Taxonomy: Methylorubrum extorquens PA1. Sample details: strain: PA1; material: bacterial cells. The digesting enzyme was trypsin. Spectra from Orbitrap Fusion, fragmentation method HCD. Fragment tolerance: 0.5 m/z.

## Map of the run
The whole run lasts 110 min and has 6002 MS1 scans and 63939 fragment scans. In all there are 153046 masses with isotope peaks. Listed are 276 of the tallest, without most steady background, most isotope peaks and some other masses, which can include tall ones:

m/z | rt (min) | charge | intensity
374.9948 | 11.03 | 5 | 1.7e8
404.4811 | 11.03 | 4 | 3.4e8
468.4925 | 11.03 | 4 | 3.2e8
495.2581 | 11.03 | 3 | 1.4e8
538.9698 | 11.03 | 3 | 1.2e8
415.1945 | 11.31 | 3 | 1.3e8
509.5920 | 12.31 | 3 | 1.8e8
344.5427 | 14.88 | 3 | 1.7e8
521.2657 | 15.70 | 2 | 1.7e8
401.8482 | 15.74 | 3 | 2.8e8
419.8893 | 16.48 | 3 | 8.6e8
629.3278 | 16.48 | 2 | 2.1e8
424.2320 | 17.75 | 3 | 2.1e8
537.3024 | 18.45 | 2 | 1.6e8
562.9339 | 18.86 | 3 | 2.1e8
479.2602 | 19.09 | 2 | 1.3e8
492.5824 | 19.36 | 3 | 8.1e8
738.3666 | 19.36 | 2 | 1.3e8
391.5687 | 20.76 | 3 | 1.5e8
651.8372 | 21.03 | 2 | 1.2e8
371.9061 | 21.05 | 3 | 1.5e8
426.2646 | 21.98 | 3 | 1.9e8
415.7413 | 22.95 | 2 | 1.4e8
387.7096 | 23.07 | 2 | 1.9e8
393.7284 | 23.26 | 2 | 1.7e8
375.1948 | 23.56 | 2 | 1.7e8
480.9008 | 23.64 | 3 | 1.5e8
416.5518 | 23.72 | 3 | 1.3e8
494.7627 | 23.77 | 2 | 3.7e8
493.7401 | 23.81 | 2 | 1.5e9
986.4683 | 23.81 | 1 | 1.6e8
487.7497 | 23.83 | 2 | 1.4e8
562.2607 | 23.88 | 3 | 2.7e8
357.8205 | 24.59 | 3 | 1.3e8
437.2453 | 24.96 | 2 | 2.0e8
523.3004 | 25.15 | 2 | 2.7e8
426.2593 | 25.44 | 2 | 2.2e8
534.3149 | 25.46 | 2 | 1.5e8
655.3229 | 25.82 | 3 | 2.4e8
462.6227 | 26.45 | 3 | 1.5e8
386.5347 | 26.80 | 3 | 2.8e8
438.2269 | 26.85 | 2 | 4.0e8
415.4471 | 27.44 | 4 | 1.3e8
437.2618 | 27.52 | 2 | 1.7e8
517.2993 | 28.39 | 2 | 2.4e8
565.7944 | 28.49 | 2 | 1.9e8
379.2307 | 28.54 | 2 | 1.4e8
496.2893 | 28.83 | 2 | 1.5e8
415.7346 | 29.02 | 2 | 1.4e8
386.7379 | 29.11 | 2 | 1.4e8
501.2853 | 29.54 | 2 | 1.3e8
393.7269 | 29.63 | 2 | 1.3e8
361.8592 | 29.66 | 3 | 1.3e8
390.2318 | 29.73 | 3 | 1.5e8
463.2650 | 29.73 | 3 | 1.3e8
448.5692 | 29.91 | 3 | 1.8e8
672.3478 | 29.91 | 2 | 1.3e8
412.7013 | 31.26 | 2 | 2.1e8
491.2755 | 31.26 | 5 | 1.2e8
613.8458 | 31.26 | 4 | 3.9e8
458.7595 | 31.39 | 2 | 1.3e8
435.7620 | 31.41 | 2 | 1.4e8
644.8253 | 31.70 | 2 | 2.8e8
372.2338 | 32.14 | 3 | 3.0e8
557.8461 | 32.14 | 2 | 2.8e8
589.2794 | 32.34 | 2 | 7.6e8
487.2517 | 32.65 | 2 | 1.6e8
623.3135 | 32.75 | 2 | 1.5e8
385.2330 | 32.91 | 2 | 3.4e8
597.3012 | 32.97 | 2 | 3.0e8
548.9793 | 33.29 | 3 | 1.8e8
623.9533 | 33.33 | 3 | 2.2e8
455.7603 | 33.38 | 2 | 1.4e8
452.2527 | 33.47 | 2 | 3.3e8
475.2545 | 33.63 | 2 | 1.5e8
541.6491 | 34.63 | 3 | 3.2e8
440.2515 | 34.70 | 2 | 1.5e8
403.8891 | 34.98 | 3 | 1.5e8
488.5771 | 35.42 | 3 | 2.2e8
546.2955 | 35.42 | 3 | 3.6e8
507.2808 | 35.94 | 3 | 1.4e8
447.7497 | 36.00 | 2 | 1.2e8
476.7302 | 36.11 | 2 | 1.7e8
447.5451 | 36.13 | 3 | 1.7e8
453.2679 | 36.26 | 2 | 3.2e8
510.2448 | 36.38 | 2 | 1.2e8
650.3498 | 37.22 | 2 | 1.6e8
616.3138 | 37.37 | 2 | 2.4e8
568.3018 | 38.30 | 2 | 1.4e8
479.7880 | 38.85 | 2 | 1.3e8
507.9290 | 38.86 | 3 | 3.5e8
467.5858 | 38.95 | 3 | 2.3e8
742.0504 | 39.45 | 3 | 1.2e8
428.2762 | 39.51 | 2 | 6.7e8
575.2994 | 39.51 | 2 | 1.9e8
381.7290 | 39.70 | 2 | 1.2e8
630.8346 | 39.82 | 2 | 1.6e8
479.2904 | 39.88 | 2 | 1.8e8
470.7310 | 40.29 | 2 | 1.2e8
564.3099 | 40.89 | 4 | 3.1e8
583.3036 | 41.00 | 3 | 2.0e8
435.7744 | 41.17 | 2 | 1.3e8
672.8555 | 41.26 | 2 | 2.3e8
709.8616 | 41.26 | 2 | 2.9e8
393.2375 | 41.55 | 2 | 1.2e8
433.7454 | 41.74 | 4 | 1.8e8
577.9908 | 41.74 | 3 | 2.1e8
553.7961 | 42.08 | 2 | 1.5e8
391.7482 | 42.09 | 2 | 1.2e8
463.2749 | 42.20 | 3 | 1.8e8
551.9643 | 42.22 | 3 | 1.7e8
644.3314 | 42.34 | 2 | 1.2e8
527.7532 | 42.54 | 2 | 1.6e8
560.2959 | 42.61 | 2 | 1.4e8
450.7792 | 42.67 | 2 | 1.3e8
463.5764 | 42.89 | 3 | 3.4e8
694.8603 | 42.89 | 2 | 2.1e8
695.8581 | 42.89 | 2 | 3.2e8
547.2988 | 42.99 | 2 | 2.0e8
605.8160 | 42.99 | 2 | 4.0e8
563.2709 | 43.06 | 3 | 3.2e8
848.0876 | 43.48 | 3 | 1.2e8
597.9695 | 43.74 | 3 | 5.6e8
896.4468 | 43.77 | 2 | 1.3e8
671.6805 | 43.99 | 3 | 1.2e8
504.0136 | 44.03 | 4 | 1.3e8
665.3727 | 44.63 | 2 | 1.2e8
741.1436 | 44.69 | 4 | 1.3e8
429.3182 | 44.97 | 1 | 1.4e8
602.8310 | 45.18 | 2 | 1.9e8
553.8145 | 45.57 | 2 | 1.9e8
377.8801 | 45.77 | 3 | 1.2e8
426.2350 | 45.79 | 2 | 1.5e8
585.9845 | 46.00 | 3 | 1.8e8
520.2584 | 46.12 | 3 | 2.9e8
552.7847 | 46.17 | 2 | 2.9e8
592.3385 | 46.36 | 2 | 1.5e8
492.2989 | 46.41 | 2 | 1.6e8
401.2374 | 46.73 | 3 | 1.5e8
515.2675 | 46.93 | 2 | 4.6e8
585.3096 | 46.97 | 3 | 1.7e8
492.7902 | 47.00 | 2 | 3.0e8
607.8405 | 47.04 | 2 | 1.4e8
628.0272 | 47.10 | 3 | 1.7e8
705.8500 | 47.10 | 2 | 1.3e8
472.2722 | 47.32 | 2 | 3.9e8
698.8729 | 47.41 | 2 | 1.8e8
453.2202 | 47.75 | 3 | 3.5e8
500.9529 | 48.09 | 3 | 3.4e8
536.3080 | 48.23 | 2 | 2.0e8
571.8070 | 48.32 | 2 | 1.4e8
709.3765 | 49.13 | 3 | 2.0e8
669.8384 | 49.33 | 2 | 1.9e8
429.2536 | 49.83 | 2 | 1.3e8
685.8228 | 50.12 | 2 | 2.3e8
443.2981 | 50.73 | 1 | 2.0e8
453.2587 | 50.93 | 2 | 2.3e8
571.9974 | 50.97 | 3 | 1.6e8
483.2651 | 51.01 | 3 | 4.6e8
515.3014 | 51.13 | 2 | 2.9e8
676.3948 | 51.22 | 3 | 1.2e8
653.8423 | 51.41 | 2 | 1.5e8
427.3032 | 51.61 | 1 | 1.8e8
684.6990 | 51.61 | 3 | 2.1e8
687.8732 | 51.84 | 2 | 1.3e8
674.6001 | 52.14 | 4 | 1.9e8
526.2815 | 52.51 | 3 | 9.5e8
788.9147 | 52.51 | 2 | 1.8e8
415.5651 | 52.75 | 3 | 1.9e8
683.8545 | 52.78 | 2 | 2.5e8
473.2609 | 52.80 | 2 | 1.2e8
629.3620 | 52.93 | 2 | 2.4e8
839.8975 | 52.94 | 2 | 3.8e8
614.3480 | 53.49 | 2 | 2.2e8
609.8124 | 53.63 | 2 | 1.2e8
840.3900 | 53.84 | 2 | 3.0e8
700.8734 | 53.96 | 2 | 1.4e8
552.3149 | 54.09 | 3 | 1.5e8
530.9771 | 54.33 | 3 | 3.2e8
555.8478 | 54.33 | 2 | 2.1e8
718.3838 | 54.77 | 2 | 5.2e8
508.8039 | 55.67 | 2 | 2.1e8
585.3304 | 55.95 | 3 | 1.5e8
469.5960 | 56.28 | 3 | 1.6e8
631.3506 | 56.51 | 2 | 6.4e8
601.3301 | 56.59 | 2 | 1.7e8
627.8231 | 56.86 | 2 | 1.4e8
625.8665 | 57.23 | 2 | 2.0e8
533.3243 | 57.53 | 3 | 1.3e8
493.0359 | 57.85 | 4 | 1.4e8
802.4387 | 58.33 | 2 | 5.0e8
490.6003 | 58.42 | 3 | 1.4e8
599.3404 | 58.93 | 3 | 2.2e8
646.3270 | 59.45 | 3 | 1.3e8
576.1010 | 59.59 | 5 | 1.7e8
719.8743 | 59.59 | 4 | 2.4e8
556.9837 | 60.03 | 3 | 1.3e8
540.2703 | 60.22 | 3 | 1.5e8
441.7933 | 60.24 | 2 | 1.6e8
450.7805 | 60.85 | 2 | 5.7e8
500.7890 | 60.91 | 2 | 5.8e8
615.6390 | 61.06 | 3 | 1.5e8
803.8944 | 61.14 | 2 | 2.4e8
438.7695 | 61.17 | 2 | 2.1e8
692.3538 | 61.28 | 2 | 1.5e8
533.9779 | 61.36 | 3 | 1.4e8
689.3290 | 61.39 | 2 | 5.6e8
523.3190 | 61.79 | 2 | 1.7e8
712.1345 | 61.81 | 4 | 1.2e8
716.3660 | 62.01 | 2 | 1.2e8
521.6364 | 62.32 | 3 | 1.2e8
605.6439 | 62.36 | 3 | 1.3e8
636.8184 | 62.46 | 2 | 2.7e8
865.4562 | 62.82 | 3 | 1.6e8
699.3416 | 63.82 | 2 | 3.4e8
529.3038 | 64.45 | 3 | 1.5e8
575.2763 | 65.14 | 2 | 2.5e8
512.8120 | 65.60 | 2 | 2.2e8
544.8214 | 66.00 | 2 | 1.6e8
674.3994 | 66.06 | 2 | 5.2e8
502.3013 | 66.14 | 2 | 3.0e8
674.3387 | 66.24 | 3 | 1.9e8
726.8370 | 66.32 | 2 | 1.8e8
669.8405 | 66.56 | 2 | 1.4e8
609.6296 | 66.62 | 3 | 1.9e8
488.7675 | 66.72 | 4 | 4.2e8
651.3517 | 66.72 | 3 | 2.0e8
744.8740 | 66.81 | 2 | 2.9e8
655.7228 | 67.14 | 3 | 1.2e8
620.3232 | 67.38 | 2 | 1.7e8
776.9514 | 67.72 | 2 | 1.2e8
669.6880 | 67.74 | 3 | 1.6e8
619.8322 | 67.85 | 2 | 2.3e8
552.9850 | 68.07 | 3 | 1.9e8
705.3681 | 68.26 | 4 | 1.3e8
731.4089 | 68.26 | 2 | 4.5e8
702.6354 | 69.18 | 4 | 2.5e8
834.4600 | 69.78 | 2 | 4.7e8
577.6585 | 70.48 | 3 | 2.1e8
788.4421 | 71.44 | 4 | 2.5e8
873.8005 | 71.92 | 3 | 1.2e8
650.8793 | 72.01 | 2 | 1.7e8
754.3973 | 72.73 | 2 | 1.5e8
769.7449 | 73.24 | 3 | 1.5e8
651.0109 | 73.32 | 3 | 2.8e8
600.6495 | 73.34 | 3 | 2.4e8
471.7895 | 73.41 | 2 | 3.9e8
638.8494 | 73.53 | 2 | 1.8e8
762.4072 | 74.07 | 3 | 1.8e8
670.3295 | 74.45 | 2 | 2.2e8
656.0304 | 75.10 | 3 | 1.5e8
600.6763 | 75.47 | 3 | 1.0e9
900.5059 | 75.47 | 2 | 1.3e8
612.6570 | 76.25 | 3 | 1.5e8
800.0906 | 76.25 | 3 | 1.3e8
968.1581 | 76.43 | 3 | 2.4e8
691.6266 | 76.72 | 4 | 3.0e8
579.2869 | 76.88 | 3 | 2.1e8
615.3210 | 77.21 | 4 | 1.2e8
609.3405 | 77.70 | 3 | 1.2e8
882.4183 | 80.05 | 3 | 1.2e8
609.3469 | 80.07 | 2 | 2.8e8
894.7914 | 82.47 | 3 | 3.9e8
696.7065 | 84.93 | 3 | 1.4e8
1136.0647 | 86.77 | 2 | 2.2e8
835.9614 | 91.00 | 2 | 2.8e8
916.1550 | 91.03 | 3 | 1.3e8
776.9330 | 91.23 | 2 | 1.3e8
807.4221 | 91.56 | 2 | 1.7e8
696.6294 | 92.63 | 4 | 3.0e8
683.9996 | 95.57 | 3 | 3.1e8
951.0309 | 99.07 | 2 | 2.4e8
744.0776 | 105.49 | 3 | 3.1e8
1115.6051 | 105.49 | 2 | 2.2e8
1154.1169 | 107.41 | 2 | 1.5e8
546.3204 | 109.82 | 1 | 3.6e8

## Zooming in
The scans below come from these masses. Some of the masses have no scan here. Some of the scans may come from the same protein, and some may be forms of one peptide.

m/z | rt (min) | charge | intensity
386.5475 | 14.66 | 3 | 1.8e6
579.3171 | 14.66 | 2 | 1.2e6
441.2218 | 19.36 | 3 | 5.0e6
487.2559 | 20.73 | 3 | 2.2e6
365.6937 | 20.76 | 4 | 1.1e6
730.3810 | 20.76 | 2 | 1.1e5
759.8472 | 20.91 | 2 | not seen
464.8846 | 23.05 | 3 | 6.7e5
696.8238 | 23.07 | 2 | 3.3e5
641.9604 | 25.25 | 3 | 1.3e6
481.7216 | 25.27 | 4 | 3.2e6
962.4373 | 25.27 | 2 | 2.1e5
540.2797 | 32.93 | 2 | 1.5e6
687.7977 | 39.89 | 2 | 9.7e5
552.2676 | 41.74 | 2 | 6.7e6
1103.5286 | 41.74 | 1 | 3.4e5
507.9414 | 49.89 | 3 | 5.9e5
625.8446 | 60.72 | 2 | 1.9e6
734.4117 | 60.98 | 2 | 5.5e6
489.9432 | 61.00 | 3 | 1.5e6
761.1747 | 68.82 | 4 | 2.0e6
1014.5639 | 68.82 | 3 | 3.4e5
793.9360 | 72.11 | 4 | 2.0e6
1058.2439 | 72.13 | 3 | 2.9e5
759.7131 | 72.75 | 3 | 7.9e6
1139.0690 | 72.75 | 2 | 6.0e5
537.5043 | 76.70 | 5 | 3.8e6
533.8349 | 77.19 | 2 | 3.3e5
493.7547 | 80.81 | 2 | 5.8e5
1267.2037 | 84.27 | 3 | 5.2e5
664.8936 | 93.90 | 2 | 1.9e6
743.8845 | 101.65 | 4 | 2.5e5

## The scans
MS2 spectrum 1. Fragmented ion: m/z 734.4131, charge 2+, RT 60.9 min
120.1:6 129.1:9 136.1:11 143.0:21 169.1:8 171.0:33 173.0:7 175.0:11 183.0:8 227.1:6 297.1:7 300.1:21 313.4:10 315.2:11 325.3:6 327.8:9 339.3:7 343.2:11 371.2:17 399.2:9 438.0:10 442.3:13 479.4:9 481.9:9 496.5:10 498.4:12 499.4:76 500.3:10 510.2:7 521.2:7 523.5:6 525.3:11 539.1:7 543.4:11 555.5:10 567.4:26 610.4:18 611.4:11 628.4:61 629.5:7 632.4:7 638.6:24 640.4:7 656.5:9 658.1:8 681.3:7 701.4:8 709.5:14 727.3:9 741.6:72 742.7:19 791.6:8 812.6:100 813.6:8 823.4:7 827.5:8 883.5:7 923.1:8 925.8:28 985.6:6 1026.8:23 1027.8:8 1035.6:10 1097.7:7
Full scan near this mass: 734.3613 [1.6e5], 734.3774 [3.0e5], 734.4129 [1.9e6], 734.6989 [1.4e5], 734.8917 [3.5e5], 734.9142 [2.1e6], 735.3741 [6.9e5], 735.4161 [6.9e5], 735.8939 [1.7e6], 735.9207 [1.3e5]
Putative peptide: AVEAATLALEPVQR
Match probability: 99%
Other candidates: -
From: a variant or close relative of Leucine--tRNA ligase (leuS, B7KV50, Methylorubrum extorquens)
Fragment annotation: 143.0 a(2), 171.0 b(2), 175.0 y(1), 300.1 b(3), 343.2 a(4), 371.2 b(4), 442.3 b(5), 499.4 y(4), 500.3 y(4) isotope, 525.3 b(6)-H2O, 543.4 b(6), 610.4 y(5)-H2O, 628.4 y(5), 629.5 y(5) isotope, 638.6 b(7)-H2O, 640.4 y(12)-H2O 2+, 656.5 b(7), 709.5 b(8)-H2O, 727.3 b(8), 741.6 y(6), 742.7 y(6) isotope, 812.6 y(7), 813.6 y(7) isotope, 925.8 y(8), 1026.8 y(9), 1027.8 y(9) isotope, 1097.7 y(10)

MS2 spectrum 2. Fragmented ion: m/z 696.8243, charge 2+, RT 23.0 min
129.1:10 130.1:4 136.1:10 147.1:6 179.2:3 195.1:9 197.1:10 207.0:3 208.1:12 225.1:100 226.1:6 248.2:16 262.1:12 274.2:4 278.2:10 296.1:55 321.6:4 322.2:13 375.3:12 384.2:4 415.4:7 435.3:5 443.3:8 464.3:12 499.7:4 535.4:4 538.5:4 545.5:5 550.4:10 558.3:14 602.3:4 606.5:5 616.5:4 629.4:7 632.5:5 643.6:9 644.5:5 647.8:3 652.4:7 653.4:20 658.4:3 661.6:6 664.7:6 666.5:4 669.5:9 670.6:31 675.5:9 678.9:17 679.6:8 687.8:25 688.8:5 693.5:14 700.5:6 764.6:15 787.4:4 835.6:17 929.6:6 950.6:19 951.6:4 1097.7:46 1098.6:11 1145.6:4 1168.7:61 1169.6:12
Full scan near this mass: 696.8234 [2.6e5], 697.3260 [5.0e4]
Putative peptide: SHAFDAASAASETK
Match probability: 99%
Other candidates: -
From: TRAP transporter small permease protein (KEC54_08095, A0AAX3WLN7, Methylorubrum extorquens)
Fragment annotation: 129.1 y(1)-H2O, 147.1 y(1), 197.1 a(2), 225.1 b(2), 248.2 y(2), 278.2 b(3)-H2O, 296.1 b(3), 415.4 a(4), 443.3 b(4), 464.3 y(4), 535.4 y(5), 558.3 b(5), 606.5 y(6), 629.4 b(6), 653.4 y(13) 2+, 675.5 y(7)-H2O, 687.8 p-H2O 2+, 693.5 y(7), 700.5 b(7), 764.6 y(8), 787.4 b(8), 835.6 y(9), 929.6 b(10), 950.6 y(10), 951.6 y(10) isotope, 1097.7 y(11), 1098.6 y(11) isotope, 1145.6 b(12), 1168.7 y(12), 1169.6 y(12) isotope

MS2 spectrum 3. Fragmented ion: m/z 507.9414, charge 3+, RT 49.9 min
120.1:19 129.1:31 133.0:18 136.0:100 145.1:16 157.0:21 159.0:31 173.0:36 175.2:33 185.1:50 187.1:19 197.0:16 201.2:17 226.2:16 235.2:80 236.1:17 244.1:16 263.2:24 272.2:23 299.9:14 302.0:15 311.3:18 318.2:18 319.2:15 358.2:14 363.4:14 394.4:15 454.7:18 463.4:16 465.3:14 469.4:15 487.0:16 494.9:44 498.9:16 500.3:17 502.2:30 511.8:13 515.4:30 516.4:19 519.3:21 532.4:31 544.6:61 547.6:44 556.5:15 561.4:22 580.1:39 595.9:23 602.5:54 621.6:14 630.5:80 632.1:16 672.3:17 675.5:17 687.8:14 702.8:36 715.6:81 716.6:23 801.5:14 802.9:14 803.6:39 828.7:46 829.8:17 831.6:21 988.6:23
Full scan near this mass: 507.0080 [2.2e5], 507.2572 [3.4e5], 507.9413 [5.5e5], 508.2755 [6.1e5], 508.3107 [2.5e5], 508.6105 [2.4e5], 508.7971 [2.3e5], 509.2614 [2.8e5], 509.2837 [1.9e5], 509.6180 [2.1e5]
Putative peptide: VYTAVC[+57.0215]ILSPKDR
Match probability: 99%
Other candidates: -
From: dTTP/UTP pyrophosphatase (BK022_13555, A0A1S1P5B2, Methylorubrum extorquens)
Fragment annotation: 136.0 imm(Y), 175.2 y(1), 235.2 a(2), 263.2 b(2), 272.2 y(2)-H2O, 302.0 y(5) 2+, 358.2 y(6) 2+, 494.9 y(8) 2+, 502.2 p-H2O 3+, 515.4 y(4), 544.6 y(9) 2+, 580.1 y(10) 2+, 602.5 y(5), 621.6 y(11)-H2O 2+, 630.5 y(11) 2+, 715.6 y(6), 716.6 y(6) isotope, 828.7 y(7), 829.8 y(7) isotope, 988.6 y(8)

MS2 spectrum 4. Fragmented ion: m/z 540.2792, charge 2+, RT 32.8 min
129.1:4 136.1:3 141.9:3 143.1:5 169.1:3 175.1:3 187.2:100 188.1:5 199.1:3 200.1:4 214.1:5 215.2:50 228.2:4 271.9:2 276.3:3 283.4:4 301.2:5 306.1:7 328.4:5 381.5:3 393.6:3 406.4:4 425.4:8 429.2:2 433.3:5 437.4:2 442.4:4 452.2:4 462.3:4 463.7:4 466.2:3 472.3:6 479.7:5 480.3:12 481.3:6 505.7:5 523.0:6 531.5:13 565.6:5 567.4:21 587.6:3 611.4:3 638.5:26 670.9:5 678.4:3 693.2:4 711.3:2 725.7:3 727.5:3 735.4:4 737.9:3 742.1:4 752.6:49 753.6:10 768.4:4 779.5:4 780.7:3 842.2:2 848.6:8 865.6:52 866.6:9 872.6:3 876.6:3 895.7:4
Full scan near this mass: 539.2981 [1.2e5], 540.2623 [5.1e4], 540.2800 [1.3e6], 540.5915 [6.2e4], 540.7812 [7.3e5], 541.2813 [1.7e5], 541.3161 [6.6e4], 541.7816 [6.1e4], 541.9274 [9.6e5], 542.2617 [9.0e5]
Putative peptide: TIINASSSMR
Match probability: 99%
Other candidates: -
From: Response regulator transcription factor (KEC54_23205, A0AAX3WFF5, Methylorubrum extorquens)
Fragment annotation: 175.1 y(1), 187.2 a(2), 215.2 b(2), 328.4 b(3), 425.4 b(4)-NH3, 442.4 b(4), 462.3 y(4)-H2O, 480.3 y(4), 531.5 p-H2O 2+, 567.4 y(5), 638.5 y(6), 735.4 y(7)-NH3, 752.6 y(7), 753.6 y(7) isotope, 848.6 y(8)-NH3, 865.6 y(8), 866.6 y(8) isotope

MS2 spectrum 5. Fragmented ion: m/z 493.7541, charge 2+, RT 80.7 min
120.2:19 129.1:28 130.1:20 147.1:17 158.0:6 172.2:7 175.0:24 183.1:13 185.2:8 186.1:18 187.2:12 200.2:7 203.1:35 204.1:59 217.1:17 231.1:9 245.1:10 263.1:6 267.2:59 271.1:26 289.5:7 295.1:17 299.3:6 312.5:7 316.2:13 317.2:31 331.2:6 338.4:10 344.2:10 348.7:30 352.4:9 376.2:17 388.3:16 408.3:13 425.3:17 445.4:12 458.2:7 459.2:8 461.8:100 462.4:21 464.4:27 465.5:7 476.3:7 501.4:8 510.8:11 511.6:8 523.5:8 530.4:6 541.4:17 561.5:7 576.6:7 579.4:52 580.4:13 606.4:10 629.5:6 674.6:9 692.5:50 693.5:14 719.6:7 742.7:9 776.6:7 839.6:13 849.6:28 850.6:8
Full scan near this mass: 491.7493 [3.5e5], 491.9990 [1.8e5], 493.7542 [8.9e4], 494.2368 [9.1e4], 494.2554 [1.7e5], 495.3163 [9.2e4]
Putative peptide: M[+15.9949]FLDFLGK
Match probability: 99%
Other candidates: -
From: Leucine--tRNA ligase (leuS, B7KV50, Methylorubrum extorquens)
Fragment annotation: 120.2 imm(F), 129.1 y(1)-H2O, 147.1 y(1), 186.1 y(2)-H2O, 204.1 y(2), 267.2 a(2), 295.1 b(2), 299.3 y(3)-H2O, 317.2 y(3), 408.3 b(3), 464.4 y(4), 465.5 y(4) isotope, 579.4 y(5), 580.4 y(5) isotope, 692.5 y(6), 693.5 y(6) isotope, 839.6 y(7)

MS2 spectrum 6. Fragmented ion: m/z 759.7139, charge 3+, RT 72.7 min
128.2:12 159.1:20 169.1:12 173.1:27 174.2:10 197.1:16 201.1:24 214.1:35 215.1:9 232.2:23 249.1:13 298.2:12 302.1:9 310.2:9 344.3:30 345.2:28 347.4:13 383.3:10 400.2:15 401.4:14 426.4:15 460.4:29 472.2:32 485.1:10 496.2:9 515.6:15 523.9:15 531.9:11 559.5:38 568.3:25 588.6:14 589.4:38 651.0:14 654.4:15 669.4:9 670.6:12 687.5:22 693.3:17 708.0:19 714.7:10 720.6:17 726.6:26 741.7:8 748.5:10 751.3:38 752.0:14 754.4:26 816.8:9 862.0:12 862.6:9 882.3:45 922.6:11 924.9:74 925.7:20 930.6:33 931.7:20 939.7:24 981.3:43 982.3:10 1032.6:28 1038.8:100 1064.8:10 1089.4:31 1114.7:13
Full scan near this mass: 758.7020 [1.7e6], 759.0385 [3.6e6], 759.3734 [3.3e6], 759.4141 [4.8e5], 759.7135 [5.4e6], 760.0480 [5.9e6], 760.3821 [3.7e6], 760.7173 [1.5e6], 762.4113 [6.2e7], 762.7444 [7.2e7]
Putative peptide: VNWDPVDHTVLANEQVIDGR
Match probability: 99%
Other candidates: -
From: Leucine--tRNA ligase (leuS, B7KV50, Methylorubrum extorquens)
Fragment annotation: 159.1 imm(W), 214.1 b(2), 232.2 y(2), 344.3 y(6) 2+, 347.4 y(3), 383.3 b(3)-NH3, 400.2 b(3), 460.4 y(4), 559.5 y(5), 588.6 y(16) 3+, 669.4 y(6)-H2O, 687.5 y(6), 726.6 y(13) 2+, 882.3 y(16) 2+, 930.6 y(8), 931.7 y(8) isotope, 939.7 y(17) 2+, 1032.6 y(18) 2+, 1089.4 y(19) 2+, 1114.7 y(10)

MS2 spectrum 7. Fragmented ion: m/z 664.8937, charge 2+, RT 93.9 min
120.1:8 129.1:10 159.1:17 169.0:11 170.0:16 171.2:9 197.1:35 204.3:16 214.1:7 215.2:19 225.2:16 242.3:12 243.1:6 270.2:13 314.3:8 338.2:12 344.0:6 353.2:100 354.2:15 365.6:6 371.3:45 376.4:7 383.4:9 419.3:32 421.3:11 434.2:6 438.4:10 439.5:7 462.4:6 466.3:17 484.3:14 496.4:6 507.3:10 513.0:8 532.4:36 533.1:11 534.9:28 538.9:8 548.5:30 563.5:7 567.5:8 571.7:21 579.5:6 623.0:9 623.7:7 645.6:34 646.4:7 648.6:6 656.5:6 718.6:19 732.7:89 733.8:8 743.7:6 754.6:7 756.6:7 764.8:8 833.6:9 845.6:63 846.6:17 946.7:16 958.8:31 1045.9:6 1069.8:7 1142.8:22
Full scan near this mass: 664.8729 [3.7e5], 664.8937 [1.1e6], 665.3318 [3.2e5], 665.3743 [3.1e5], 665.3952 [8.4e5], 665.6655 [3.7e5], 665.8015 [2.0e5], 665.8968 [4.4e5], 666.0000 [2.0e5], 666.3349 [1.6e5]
Putative peptide: ELQILSLLSQGK
Match probability: 99%
Other candidates: -
From: Response regulator transcription factor (KEC54_23205, A0AAX3WFF5, Methylorubrum extorquens)
Fragment annotation: 204.3 y(2), 215.2 a(2), 225.2 b(2)-H2O, 353.2 b(3)-H2O, 354.2 b(3)-H2O isotope, 371.3 b(3), 419.3 y(4), 466.3 b(4)-H2O, 484.3 b(4), 532.4 y(5), 579.5 b(5)-H2O, 645.6 y(6), 732.7 y(7), 733.8 y(7) isotope, 845.6 y(8), 846.6 y(8) isotope, 958.8 y(9), 1069.8 y(10)-NH3

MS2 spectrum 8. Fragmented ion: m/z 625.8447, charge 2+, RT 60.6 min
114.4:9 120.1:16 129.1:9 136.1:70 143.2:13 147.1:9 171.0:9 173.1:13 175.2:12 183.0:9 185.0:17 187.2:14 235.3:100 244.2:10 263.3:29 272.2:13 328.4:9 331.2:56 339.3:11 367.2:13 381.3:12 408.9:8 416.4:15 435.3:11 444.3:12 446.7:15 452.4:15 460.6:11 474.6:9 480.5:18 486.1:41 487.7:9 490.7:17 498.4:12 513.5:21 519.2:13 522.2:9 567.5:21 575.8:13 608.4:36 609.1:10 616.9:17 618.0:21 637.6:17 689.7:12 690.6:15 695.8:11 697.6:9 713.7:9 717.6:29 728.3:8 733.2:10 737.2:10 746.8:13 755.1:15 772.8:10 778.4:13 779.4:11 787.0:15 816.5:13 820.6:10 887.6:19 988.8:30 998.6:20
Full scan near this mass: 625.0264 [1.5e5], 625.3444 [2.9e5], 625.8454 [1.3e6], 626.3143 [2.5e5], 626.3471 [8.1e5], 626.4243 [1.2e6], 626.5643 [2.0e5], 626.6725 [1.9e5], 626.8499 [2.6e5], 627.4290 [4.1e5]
Relative to scan 3, this peptide measures about 271.13 Da lighter. The peaks in common include that scan's b(2). Shifted by that mass, divided by the ion's charge: that scan's y(4) to 244.2 (y(2) here), y(5) to 331.2 (y(3) here), y(6) to 444.3 (y(4) here), y(8) to 717.6 (y(6) here), y(9) 2+ to 408.9 (y(7) 2+ here).
Putative peptide: VYTAVC[+57.0215]ILSPK
Match probability: 99%
Other candidates: -
From: dTTP/UTP pyrophosphatase (BK022_13555, A0A1S1P5B2, Methylorubrum extorquens)
Fragment annotation: 136.1 imm(Y), 147.1 y(1), 235.3 a(2), 244.2 y(2), 263.3 b(2), 331.2 y(3), 408.9 y(7) 2+, 435.3 b(4), 444.3 y(4), 486.1 y(9)-H2O 2+, 616.9 p-H2O 2+, 717.6 y(6), 816.5 y(7), 887.6 y(8), 988.8 y(9)

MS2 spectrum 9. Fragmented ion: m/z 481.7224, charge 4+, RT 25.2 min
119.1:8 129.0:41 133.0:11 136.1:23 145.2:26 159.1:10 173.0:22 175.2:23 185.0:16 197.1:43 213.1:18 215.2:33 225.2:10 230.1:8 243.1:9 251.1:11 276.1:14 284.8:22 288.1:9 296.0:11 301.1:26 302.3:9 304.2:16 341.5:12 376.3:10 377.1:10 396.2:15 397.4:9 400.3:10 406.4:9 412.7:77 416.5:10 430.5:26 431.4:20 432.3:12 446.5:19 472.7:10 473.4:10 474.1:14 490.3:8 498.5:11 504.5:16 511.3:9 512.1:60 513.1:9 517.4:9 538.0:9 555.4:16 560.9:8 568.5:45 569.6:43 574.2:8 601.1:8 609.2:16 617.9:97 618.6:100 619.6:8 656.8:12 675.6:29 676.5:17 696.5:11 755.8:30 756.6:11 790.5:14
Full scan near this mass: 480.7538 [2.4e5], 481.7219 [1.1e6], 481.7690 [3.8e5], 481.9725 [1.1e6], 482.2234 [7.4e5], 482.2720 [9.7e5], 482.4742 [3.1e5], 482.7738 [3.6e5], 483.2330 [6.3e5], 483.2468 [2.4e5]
Putative peptide: EIATC[+57.0215]DPDYYKHQQR
Match probability: 99%
Other candidates: -
From: Leucine--tRNA ligase (leuS, B7KV50, Methylorubrum extorquens)
Fragment annotation: 136.1 imm(Y), 175.2 y(1), 215.2 a(2), 225.2 b(2)-H2O, 243.1 b(2), 412.7 y(9) 3+, 512.1 y(7) 2+, 568.5 y(4), 617.9 y(9) 2+, 675.6 y(10) 2+, 696.5 y(5)

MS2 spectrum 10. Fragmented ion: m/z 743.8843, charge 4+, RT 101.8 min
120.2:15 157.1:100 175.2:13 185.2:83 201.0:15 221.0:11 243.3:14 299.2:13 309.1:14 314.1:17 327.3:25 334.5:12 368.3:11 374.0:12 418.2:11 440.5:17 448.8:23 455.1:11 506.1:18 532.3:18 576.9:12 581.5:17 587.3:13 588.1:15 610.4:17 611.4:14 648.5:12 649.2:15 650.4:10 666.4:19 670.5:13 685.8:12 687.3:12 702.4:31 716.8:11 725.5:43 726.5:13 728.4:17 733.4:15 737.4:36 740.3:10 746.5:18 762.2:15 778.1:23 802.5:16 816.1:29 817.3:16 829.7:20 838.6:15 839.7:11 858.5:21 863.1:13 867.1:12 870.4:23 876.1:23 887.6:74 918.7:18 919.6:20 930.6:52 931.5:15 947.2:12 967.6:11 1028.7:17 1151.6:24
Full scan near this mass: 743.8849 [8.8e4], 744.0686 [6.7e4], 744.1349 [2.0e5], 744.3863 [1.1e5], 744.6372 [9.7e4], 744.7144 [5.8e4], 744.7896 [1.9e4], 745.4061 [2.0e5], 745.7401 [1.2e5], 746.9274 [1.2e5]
Putative peptide: ALESGALGFALKDAGSDAFLEALDAVHAGR
Match probability: 99%
Other candidates: -
From: Response regulator transcription factor (KEC54_23205, A0AAX3WFF5, Methylorubrum extorquens)
Fragment annotation: 120.2 imm(F), 157.1 y(1)-H2O or a(2), 175.2 y(1), 185.2 b(2), 440.5 y(4), 610.4 y(6), 725.5 y(7), 726.5 y(7) isotope, 802.5 b(17) 2+, 838.6 y(8), 858.5 y(26) 3+, 887.6 y(27) 3+, 930.6 y(28) 3+, 1028.7 y(20) 2+, 1151.6 y(11)

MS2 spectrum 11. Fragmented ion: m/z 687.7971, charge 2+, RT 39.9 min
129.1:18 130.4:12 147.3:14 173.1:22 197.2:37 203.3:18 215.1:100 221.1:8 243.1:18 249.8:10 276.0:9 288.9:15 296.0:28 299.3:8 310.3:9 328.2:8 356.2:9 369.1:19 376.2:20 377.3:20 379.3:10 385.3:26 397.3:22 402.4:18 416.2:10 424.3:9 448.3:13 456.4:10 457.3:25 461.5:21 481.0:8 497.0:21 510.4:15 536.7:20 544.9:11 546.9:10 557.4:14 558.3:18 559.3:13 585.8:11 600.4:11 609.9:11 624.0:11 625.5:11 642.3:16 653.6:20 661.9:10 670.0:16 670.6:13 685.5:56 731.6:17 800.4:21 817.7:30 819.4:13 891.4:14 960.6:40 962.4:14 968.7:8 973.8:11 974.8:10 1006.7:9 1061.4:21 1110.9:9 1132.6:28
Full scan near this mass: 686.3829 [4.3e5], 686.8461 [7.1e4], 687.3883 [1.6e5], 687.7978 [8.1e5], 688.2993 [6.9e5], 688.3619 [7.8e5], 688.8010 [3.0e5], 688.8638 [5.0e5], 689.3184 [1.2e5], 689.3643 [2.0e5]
Putative peptide: EIATC[+57.0215]DPDYYK
Match probability: 95%
Other candidates: -
From: Leucine--tRNA ligase (leuS, B7KV50, Methylorubrum extorquens)
Fragment annotation: 147.3 y(1), 215.1 a(2), 243.1 b(2), 310.3 y(2), 397.3 b(4)-H2O, 456.4 y(3)-NH3, 481.0 y(7) 2+, 557.4 b(5)-H2O, 685.5 y(5), 800.4 y(6), 960.6 y(7), 1061.4 y(8), 1132.6 y(9)

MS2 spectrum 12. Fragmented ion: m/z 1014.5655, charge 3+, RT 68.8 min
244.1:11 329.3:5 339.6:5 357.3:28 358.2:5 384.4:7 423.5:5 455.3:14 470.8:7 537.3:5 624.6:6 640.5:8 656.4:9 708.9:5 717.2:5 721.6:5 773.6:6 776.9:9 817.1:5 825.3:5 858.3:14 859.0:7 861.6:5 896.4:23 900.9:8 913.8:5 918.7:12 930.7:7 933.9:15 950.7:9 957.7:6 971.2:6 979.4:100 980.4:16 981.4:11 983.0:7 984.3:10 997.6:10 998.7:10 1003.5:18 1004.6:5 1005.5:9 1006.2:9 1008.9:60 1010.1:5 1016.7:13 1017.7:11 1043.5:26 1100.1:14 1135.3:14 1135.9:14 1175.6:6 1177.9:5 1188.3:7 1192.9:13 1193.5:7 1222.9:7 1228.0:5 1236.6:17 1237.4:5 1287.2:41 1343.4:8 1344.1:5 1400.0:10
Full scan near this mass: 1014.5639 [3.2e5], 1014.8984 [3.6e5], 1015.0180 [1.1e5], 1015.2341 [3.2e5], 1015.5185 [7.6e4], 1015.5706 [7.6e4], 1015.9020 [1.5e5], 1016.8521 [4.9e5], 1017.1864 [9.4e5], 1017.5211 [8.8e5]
Putative peptide: NELLTSDALKPQVSGGPARPPLVLASASPR
Match probability: 99%
Other candidates: -
From: dTTP/UTP pyrophosphatase (BK022_13555, A0A1S1P5B2, Methylorubrum extorquens)
Fragment annotation: 244.1 b(2), 329.3 a(3), 357.3 b(3), 358.2 b(3) isotope, 773.6 y(16) 2+, 817.1 y(17) 2+, 858.3 y(26) 3+ or y(18)-NH3 2+, 930.7 y(19) 2+, 933.9 y(28) 3+, 957.7 b(9), 979.4 y(20) 2+, 1008.9 p-H2O 3+, 1016.7 b(20) 2+, 1043.5 y(21) 2+, 1100.1 y(22) 2+, 1135.3 y(23) 2+, 1192.9 y(24) 2+, 1236.6 y(25) 2+, 1287.2 y(26) 2+, 1343.4 y(27) 2+, 1400.0 y(28) 2+

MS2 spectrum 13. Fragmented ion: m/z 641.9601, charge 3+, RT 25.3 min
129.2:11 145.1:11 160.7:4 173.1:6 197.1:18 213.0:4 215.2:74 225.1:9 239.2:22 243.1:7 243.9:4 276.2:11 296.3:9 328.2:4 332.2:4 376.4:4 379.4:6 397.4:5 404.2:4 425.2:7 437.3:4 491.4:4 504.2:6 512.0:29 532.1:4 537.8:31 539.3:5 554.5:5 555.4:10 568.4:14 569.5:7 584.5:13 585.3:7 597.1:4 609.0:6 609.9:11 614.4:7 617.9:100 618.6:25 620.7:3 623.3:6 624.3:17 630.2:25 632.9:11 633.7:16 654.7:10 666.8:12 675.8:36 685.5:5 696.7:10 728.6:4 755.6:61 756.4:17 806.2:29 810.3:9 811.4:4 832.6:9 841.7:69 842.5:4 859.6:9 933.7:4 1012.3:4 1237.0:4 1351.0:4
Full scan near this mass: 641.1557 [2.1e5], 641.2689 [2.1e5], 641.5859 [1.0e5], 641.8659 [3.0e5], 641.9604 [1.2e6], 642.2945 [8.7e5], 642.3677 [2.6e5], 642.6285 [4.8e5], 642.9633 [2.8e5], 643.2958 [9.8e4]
The same neutral mass as scan 9, at another charge and at about the same time. The peaks in common include that scan's b(2), y(4), y(5), y(7) 2+, y(9) 2+ and y(10) 2+.
Putative peptide: EIATC[+57.0215]DPDYYKHQQR
Match probability: 99%
Other candidates: -
From: Leucine--tRNA ligase (leuS, B7KV50, Methylorubrum extorquens)
Fragment annotation: 215.2 a(2), 225.1 b(2)-H2O, 243.1 b(2), 296.3 b(3)-H2O, 512.0 y(7) 2+, 537.8 y(12) 3+, 568.4 y(4), 617.9 y(9) 2+, 666.8 y(10)-NH3 2+ or y(10)-H2O 2+, 675.8 y(10) 2+, 696.7 y(5), 755.6 y(11) 2+, 806.2 y(12) 2+, 832.6 y(13)-H2O 2+, 841.7 y(13) 2+, 842.5 y(6)-NH3, 859.6 y(6)

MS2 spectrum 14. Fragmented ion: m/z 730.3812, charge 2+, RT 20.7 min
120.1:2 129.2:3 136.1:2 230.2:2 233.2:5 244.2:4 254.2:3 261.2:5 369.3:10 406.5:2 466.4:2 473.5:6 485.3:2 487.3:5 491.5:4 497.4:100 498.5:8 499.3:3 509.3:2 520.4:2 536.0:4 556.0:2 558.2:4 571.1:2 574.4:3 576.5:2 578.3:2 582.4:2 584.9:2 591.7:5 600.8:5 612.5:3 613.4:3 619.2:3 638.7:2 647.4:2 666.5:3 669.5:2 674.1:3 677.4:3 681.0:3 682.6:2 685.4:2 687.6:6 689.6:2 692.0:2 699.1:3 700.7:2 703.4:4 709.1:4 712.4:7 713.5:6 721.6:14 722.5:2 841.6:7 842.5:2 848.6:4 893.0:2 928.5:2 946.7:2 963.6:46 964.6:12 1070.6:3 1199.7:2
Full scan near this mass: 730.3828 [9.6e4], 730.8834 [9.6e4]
Putative peptide: LFETKNDDPRPK
Match probability: 99%
Other candidates: -
From: Leucine--tRNA ligase (leuS, B7KV50, Methylorubrum extorquens)
Fragment annotation: 129.2 y(1)-H2O, 233.2 a(2), 244.2 y(2), 261.2 b(2), 473.5 b(4)-H2O, 491.5 b(4), 497.4 y(4), 498.5 y(4) isotope, 536.0 y(9) 2+, 612.5 y(5), 674.1 y(11) 2+, 721.6 p-H2O 2+, 841.6 y(7), 842.5 y(7) isotope, 848.6 b(7), 946.7 b(8)-NH3, 963.6 b(8), 964.6 b(8) isotope, 1070.6 y(9)

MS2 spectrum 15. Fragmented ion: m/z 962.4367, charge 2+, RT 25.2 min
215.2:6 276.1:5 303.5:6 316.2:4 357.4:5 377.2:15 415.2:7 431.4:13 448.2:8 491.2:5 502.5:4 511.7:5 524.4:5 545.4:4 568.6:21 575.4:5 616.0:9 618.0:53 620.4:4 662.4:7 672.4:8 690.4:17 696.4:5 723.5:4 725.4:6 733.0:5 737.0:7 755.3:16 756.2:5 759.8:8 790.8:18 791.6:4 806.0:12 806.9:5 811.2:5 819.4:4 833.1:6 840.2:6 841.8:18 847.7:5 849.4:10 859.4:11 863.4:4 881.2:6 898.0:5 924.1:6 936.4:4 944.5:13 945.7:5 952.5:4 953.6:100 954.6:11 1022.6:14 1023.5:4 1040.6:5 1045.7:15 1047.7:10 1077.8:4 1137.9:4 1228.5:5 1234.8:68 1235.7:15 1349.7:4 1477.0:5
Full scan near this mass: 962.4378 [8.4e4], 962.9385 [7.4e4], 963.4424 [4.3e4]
The same neutral mass as scan 13, in a different charge state and at about the same time. The peaks in common include scan 13's y(4), y(5), y(6), y(9) 2+, y(11) 2+, y(12) 2+ and y(13) 2+.
Putative peptide: EIATC[+57.0215]DPDYYKHQQR
Match probability: 99%
Other candidates: -
From: Leucine--tRNA ligase (leuS, B7KV50, Methylorubrum extorquens)
Fragment annotation: 215.2 a(2), 431.4 y(3), 568.6 y(4), 575.4 b(5), 618.0 y(9) 2+, 662.4 a(6), 672.4 b(6)-H2O, 690.4 b(6), 696.4 y(5), 755.3 y(11) 2+, 806.0 y(12) 2+, 841.8 y(13) 2+, 859.4 y(6), 898.0 y(14) 2+, 953.6 p-H2O 2+, 1022.6 y(7), 1023.5 y(7) isotope, 1228.5 b(10), 1234.8 y(9), 1235.7 y(9) isotope, 1349.7 y(10)

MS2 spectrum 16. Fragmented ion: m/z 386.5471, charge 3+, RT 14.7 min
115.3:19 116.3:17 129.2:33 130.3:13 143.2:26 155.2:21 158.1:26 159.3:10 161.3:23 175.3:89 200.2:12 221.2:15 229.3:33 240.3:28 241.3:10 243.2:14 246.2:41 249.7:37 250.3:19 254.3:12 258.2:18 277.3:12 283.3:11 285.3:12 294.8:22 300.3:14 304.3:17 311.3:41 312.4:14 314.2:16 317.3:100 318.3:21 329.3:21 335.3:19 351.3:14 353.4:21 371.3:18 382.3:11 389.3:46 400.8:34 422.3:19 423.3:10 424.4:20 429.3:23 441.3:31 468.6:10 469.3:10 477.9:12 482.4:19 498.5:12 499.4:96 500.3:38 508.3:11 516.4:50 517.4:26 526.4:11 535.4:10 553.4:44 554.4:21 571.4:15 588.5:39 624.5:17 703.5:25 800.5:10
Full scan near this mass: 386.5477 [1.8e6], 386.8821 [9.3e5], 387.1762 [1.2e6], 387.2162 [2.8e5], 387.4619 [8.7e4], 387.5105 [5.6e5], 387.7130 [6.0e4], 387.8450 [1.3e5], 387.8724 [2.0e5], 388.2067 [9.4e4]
Putative peptide: EKLEAAQAAAR
Match probability: 99%
Other candidates: -
From: dTTP/UTP pyrophosphatase (BK022_13555, A0A1S1P5B2, Methylorubrum extorquens)
Fragment annotation: 158.1 y(1)-NH3, 175.3 y(1), 246.2 y(2), 258.2 b(2), 300.3 y(3)-NH3, 317.3 y(3), 353.4 b(3)-H2O, 371.3 b(3), 482.4 b(4)-H2O, 516.4 y(5), 553.4 b(5)-H2O, 554.4 b(5)-H2O isotope, 571.4 b(5)

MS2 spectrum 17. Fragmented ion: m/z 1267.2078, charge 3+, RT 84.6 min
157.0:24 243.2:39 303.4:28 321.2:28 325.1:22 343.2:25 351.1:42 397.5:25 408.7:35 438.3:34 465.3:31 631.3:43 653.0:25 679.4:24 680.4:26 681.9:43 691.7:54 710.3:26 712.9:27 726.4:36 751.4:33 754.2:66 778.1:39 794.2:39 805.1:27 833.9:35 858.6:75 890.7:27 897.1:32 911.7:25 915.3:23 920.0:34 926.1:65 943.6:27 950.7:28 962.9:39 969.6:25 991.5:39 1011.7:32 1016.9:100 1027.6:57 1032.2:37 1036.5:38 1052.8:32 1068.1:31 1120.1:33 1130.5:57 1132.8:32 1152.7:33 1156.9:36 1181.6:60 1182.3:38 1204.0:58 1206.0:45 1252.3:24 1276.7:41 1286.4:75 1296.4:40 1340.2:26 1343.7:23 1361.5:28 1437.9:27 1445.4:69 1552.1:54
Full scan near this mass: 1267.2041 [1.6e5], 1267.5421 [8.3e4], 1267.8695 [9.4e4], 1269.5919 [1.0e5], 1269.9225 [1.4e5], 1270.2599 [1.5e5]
Putative peptide: not identified

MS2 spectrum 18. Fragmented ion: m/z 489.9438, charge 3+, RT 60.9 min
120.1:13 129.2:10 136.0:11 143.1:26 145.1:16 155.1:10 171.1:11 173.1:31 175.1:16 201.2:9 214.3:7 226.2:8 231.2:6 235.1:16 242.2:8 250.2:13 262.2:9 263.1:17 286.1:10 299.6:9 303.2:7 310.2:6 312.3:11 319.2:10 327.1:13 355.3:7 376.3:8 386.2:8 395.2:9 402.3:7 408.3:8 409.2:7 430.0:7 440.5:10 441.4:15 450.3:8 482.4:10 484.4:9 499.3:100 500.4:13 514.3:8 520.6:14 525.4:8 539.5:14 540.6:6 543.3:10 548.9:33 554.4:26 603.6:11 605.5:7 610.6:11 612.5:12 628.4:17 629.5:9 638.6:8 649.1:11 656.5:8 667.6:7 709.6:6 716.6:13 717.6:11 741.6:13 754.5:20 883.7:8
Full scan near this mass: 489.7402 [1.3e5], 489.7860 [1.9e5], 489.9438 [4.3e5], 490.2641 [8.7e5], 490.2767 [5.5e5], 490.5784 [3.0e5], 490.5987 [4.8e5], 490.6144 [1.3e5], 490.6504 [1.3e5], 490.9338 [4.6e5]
The same neutral mass as scan 1, in a different charge state and at about the same time. Shared peaks include that scan's b(2), b(6), y(1), y(4) and y(5).
Putative peptide: AVEAATLALEPVQR
Match probability: 99%
Other candidates: -
From: a variant or close relative of Leucine--tRNA ligase (leuS, B7KV50, Methylorubrum extorquens)
Fragment annotation: 143.1 a(2), 171.1 b(2), 175.1 y(1), 250.2 y(4) 2+, 286.1 y(2)-NH3, 303.2 y(2), 355.3 b(8)-H2O 2+, 402.3 y(3), 499.3 y(4), 500.4 y(4) isotope, 543.3 b(6), 548.9 y(10) 2+, 628.4 y(5), 629.5 y(5) isotope

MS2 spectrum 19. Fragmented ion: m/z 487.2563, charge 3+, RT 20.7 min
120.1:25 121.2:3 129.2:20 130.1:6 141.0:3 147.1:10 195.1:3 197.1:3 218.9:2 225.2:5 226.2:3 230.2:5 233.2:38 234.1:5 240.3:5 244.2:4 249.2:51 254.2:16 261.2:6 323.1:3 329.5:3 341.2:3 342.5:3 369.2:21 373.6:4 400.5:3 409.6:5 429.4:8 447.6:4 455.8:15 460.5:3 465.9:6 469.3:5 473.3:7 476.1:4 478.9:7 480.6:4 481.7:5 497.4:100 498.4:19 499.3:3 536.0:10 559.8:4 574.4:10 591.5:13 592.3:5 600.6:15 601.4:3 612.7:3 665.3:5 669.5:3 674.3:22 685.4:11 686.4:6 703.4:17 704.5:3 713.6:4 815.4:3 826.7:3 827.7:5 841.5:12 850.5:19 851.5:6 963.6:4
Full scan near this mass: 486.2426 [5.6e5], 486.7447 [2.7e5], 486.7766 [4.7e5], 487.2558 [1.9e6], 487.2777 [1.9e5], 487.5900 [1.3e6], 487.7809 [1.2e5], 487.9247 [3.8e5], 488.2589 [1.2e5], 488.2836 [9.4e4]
Same neutral mass as scan 14, at another charge and at about the same time. Recurring here: scan 14's b(2), b(8), y(2), y(4), y(7), y(9) 2+ and y(11) 2+.
Putative peptide: LFETKNDDPRPK
Match probability: 99%
Other candidates: -
From: Leucine--tRNA ligase (leuS, B7KV50, Methylorubrum extorquens)
Fragment annotation: 120.1 imm(F), 129.2 y(1)-H2O, 147.1 y(1), 233.2 a(2), 244.2 y(2), 249.2 y(4) 2+, 261.2 b(2), 497.4 y(4), 498.4 y(4) isotope, 536.0 y(9) 2+, 591.5 y(10)-H2O 2+ or a(5), 600.6 y(10) 2+, 674.3 y(11) 2+, 841.5 y(7), 963.6 b(8)

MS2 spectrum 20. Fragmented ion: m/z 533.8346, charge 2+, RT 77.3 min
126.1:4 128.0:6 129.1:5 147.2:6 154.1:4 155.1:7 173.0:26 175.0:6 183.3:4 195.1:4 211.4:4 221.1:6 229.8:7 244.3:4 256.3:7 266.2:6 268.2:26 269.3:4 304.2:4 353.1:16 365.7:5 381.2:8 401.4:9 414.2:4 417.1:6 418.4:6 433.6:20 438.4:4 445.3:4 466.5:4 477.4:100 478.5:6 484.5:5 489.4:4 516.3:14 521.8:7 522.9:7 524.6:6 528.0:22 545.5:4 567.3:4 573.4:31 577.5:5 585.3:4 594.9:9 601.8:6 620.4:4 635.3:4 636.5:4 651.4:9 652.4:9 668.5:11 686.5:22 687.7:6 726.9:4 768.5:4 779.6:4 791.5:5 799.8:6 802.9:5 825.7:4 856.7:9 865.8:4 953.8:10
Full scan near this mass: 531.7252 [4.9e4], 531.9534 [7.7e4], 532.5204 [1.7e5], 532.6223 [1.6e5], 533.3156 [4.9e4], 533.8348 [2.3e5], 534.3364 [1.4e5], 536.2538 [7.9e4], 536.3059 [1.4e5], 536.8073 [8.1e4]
Putative peptide: IPGLLGVIER
Match probability: 99%
Other candidates: -
From: TRAP transporter small permease protein (KEC54_08095, A0AAX3WLN7, Methylorubrum extorquens)
Fragment annotation: 183.3 a(2), 211.4 b(2), 268.2 b(3), 304.2 y(2), 381.2 b(4), 477.4 y(9) 2+, 516.3 y(4), 573.4 y(5), 668.5 y(6)-H2O, 686.5 y(6), 856.7 y(8), 953.8 y(9)

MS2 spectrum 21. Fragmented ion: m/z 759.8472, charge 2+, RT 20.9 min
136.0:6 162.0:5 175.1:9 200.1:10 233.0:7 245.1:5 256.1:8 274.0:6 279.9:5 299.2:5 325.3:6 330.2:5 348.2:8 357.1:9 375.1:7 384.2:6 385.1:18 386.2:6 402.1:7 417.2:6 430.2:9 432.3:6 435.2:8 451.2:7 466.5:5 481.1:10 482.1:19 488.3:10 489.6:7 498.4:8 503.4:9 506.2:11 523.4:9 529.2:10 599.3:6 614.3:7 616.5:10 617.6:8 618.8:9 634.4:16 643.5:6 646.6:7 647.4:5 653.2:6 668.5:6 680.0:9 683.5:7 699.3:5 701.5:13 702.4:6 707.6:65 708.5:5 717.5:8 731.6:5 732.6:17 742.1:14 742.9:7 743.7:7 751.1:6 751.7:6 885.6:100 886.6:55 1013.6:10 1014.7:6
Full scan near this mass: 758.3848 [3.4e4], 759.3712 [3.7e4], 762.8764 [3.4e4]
Putative peptide: MTDSAQPSPTAQER
Match probability: 99%
Other candidates: -
From: Leucine--tRNA ligase (leuS, B7KV50, Methylorubrum extorquens)
Fragment annotation: 175.1 y(1), 233.0 b(2), 330.2 b(3)-H2O, 348.2 b(3), 417.2 b(4)-H2O, 432.3 y(3), 435.2 b(4), 488.3 b(5)-H2O, 503.4 y(4), 506.2 b(5), 634.4 b(6), 683.5 y(6)-H2O, 701.5 y(6), 702.4 y(6) isotope, 751.1 p-H2O 2+, 885.6 y(8), 886.6 y(8) isotope, 1013.6 y(9), 1014.7 y(9) isotope

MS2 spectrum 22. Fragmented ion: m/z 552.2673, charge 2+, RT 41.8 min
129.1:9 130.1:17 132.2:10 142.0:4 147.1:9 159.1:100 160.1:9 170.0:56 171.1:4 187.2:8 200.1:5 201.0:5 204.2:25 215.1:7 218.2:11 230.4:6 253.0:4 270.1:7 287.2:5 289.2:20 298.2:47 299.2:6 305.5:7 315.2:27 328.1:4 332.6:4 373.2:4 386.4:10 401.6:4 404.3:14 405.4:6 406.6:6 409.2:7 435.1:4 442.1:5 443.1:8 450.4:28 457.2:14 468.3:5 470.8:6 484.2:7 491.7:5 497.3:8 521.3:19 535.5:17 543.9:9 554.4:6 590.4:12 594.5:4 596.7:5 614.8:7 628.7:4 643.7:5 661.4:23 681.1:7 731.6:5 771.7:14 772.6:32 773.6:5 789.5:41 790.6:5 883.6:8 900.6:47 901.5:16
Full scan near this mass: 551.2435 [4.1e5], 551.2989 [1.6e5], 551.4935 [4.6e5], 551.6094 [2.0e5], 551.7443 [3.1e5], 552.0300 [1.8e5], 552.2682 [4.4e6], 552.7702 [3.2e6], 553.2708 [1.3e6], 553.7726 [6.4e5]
Putative peptide: WQQAWDAAK
Match probability: 99%
Other candidates: -
From: Leucine--tRNA ligase (leuS, B7KV50, Methylorubrum extorquens)
Fragment annotation: 129.1 y(1)-H2O, 130.1 y(1)-NH3, 147.1 y(1), 200.1 y(2)-H2O, 218.2 y(2), 287.2 a(2), 289.2 y(3), 298.2 b(2)-NH3, 315.2 b(2), 386.4 y(7)-H2O 2+ or y(4)-H2O, 404.3 y(4), 450.4 y(8)-H2O 2+, 497.3 b(4)-NH3, 590.4 y(5), 661.4 y(6), 789.5 y(7), 790.6 y(7) isotope

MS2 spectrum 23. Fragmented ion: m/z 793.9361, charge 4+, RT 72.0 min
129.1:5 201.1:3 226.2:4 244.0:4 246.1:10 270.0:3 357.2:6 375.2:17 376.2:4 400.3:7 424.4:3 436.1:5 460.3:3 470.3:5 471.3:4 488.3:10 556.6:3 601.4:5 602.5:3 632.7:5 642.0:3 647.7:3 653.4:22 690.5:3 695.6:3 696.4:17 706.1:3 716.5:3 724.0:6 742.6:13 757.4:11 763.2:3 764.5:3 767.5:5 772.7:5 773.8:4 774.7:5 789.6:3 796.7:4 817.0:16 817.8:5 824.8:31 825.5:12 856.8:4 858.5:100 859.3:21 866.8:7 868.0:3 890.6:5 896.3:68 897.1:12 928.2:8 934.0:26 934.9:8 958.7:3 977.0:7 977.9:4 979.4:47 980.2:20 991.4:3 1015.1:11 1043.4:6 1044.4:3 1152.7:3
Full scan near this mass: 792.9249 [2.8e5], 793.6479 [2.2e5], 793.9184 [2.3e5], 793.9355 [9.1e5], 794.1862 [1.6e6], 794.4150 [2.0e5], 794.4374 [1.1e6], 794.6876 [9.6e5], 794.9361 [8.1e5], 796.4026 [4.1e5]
Compared with scan 12, the neutral mass is about 131.04 Da heavier. Recurring here: that scan's y(17) 2+, y(20) 2+, y(21) 2+ and y(28) 3+. Moved by the same mass: that scan's b(2) to 375.2 (b(3) here), b(3) to 488.3 (b(4) here).
Putative peptide: MNELLTSDALKPQVSGGPARPPLVLASASPR
Match probability: 99%
Other candidates: -
From: dTTP/UTP pyrophosphatase (BK022_13555, A0A1S1P5B2, Methylorubrum extorquens)
Fragment annotation: 246.1 b(2), 357.2 b(3)-H2O, 375.2 b(3), 376.2 b(3) isotope, 470.3 b(4)-H2O, 488.3 b(4), 601.4 b(5), 653.4 y(20) 3+, 757.4 y(23) 3+, 817.0 y(17) 2+, 824.8 y(25) 3+, 858.5 y(26) 3+, 866.8 y(18) 2+, 896.3 y(27) 3+, 934.0 y(28) 3+, 979.4 y(20) 2+, 1043.4 y(21) 2+

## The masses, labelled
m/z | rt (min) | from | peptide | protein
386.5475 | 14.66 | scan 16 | EKLEAAQAAAR | dTTP/UTP pyrophosphatase (A0A1S1P5B2)
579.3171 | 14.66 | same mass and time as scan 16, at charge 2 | EKLEAAQAAAR | dTTP/UTP pyrophosphatase (A0A1S1P5B2)
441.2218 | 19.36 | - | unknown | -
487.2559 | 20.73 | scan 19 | LFETKNDDPRPK | leuS
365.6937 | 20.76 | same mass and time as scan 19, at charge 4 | LFETKNDDPRPK | leuS
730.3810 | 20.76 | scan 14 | LFETKNDDPRPK | leuS
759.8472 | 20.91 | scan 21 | MTDSAQPSPTAQER | leuS
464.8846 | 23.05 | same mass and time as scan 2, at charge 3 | SHAFDAASAASETK | TRAP transporter small permease protein (A0AAX3WLN7)
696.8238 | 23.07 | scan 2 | SHAFDAASAASETK | TRAP transporter small permease protein (A0AAX3WLN7)
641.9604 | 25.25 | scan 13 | EIATC[+57.0215]DPDYYKHQQR | leuS
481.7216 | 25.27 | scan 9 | EIATC[+57.0215]DPDYYKHQQR | leuS
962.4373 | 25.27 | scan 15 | EIATC[+57.0215]DPDYYKHQQR | leuS
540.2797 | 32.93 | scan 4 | TIINASSSMR | Response regulator transcription factor (A0AAX3WFF5)
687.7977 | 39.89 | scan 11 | EIATC[+57.0215]DPDYYK | leuS
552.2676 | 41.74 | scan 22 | WQQAWDAAK | leuS
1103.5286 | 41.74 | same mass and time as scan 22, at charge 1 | WQQAWDAAK | leuS
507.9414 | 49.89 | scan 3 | VYTAVC[+57.0215]ILSPKDR | dTTP/UTP pyrophosphatase (A0A1S1P5B2)
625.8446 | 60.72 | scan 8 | VYTAVC[+57.0215]ILSPK | dTTP/UTP pyrophosphatase (A0A1S1P5B2)
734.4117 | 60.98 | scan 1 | AVEAATLALEPVQR | a variant or close relative of leuS
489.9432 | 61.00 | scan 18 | AVEAATLALEPVQR | a variant or close relative of leuS
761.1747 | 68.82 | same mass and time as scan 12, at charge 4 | NELLTSDALKPQVSGGPARPPLVLASASPR | dTTP/UTP pyrophosphatase (A0A1S1P5B2)
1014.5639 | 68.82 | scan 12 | NELLTSDALKPQVSGGPARPPLVLASASPR | dTTP/UTP pyrophosphatase (A0A1S1P5B2)
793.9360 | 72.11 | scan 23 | MNELLTSDALKPQVSGGPARPPLVLASASPR | dTTP/UTP pyrophosphatase (A0A1S1P5B2)
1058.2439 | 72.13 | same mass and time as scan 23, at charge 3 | MNELLTSDALKPQVSGGPARPPLVLASASPR | dTTP/UTP pyrophosphatase (A0A1S1P5B2)
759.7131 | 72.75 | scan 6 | VNWDPVDHTVLANEQVIDGR | leuS
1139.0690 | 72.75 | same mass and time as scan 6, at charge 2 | VNWDPVDHTVLANEQVIDGR | leuS
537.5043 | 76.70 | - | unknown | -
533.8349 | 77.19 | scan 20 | IPGLLGVIER | TRAP transporter small permease protein (A0AAX3WLN7)
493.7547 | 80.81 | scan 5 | M[+15.9949]FLDFLGK | leuS
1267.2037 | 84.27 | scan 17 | unknown | -
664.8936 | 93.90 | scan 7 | ELQILSLLSQGK | Response regulator transcription factor (A0AAX3WFF5)
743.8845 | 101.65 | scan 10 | ALESGALGFALKDAGSDAFLEALDAVHAGR | Response regulator transcription factor (A0AAX3WFF5)

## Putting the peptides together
- Scans 1, 5, 6, 9, 11, 13, 14, 15, 18, 19, 21 and 22: 8 peptides of Leucine--tRNA ligase (leuS, B7KV50, Methylorubrum extorquens) or of its close relatives.
- Scans 2 and 20: 2 peptides of TRAP transporter small permease protein (KEC54_08095, A0AAX3WLN7, Methylorubrum extorquens). These scans cover residues 2-15 and 22-31 of its 241 residues.
- Scans 3, 8, 12, 16 and 23: 5 peptides of dTTP/UTP pyrophosphatase (BK022_13555, A0A1S1P5B2, Methylorubrum extorquens). These scans cover residues 1-31, 71-81 and 128-140 of its 223 residues.
- Scans 4, 7 and 10: 3 peptides of Response regulator transcription factor (KEC54_23205, A0AAX3WFF5, Methylorubrum extorquens). These scans cover residues 108-137, 167-178 and 193-202 of its 225 residues.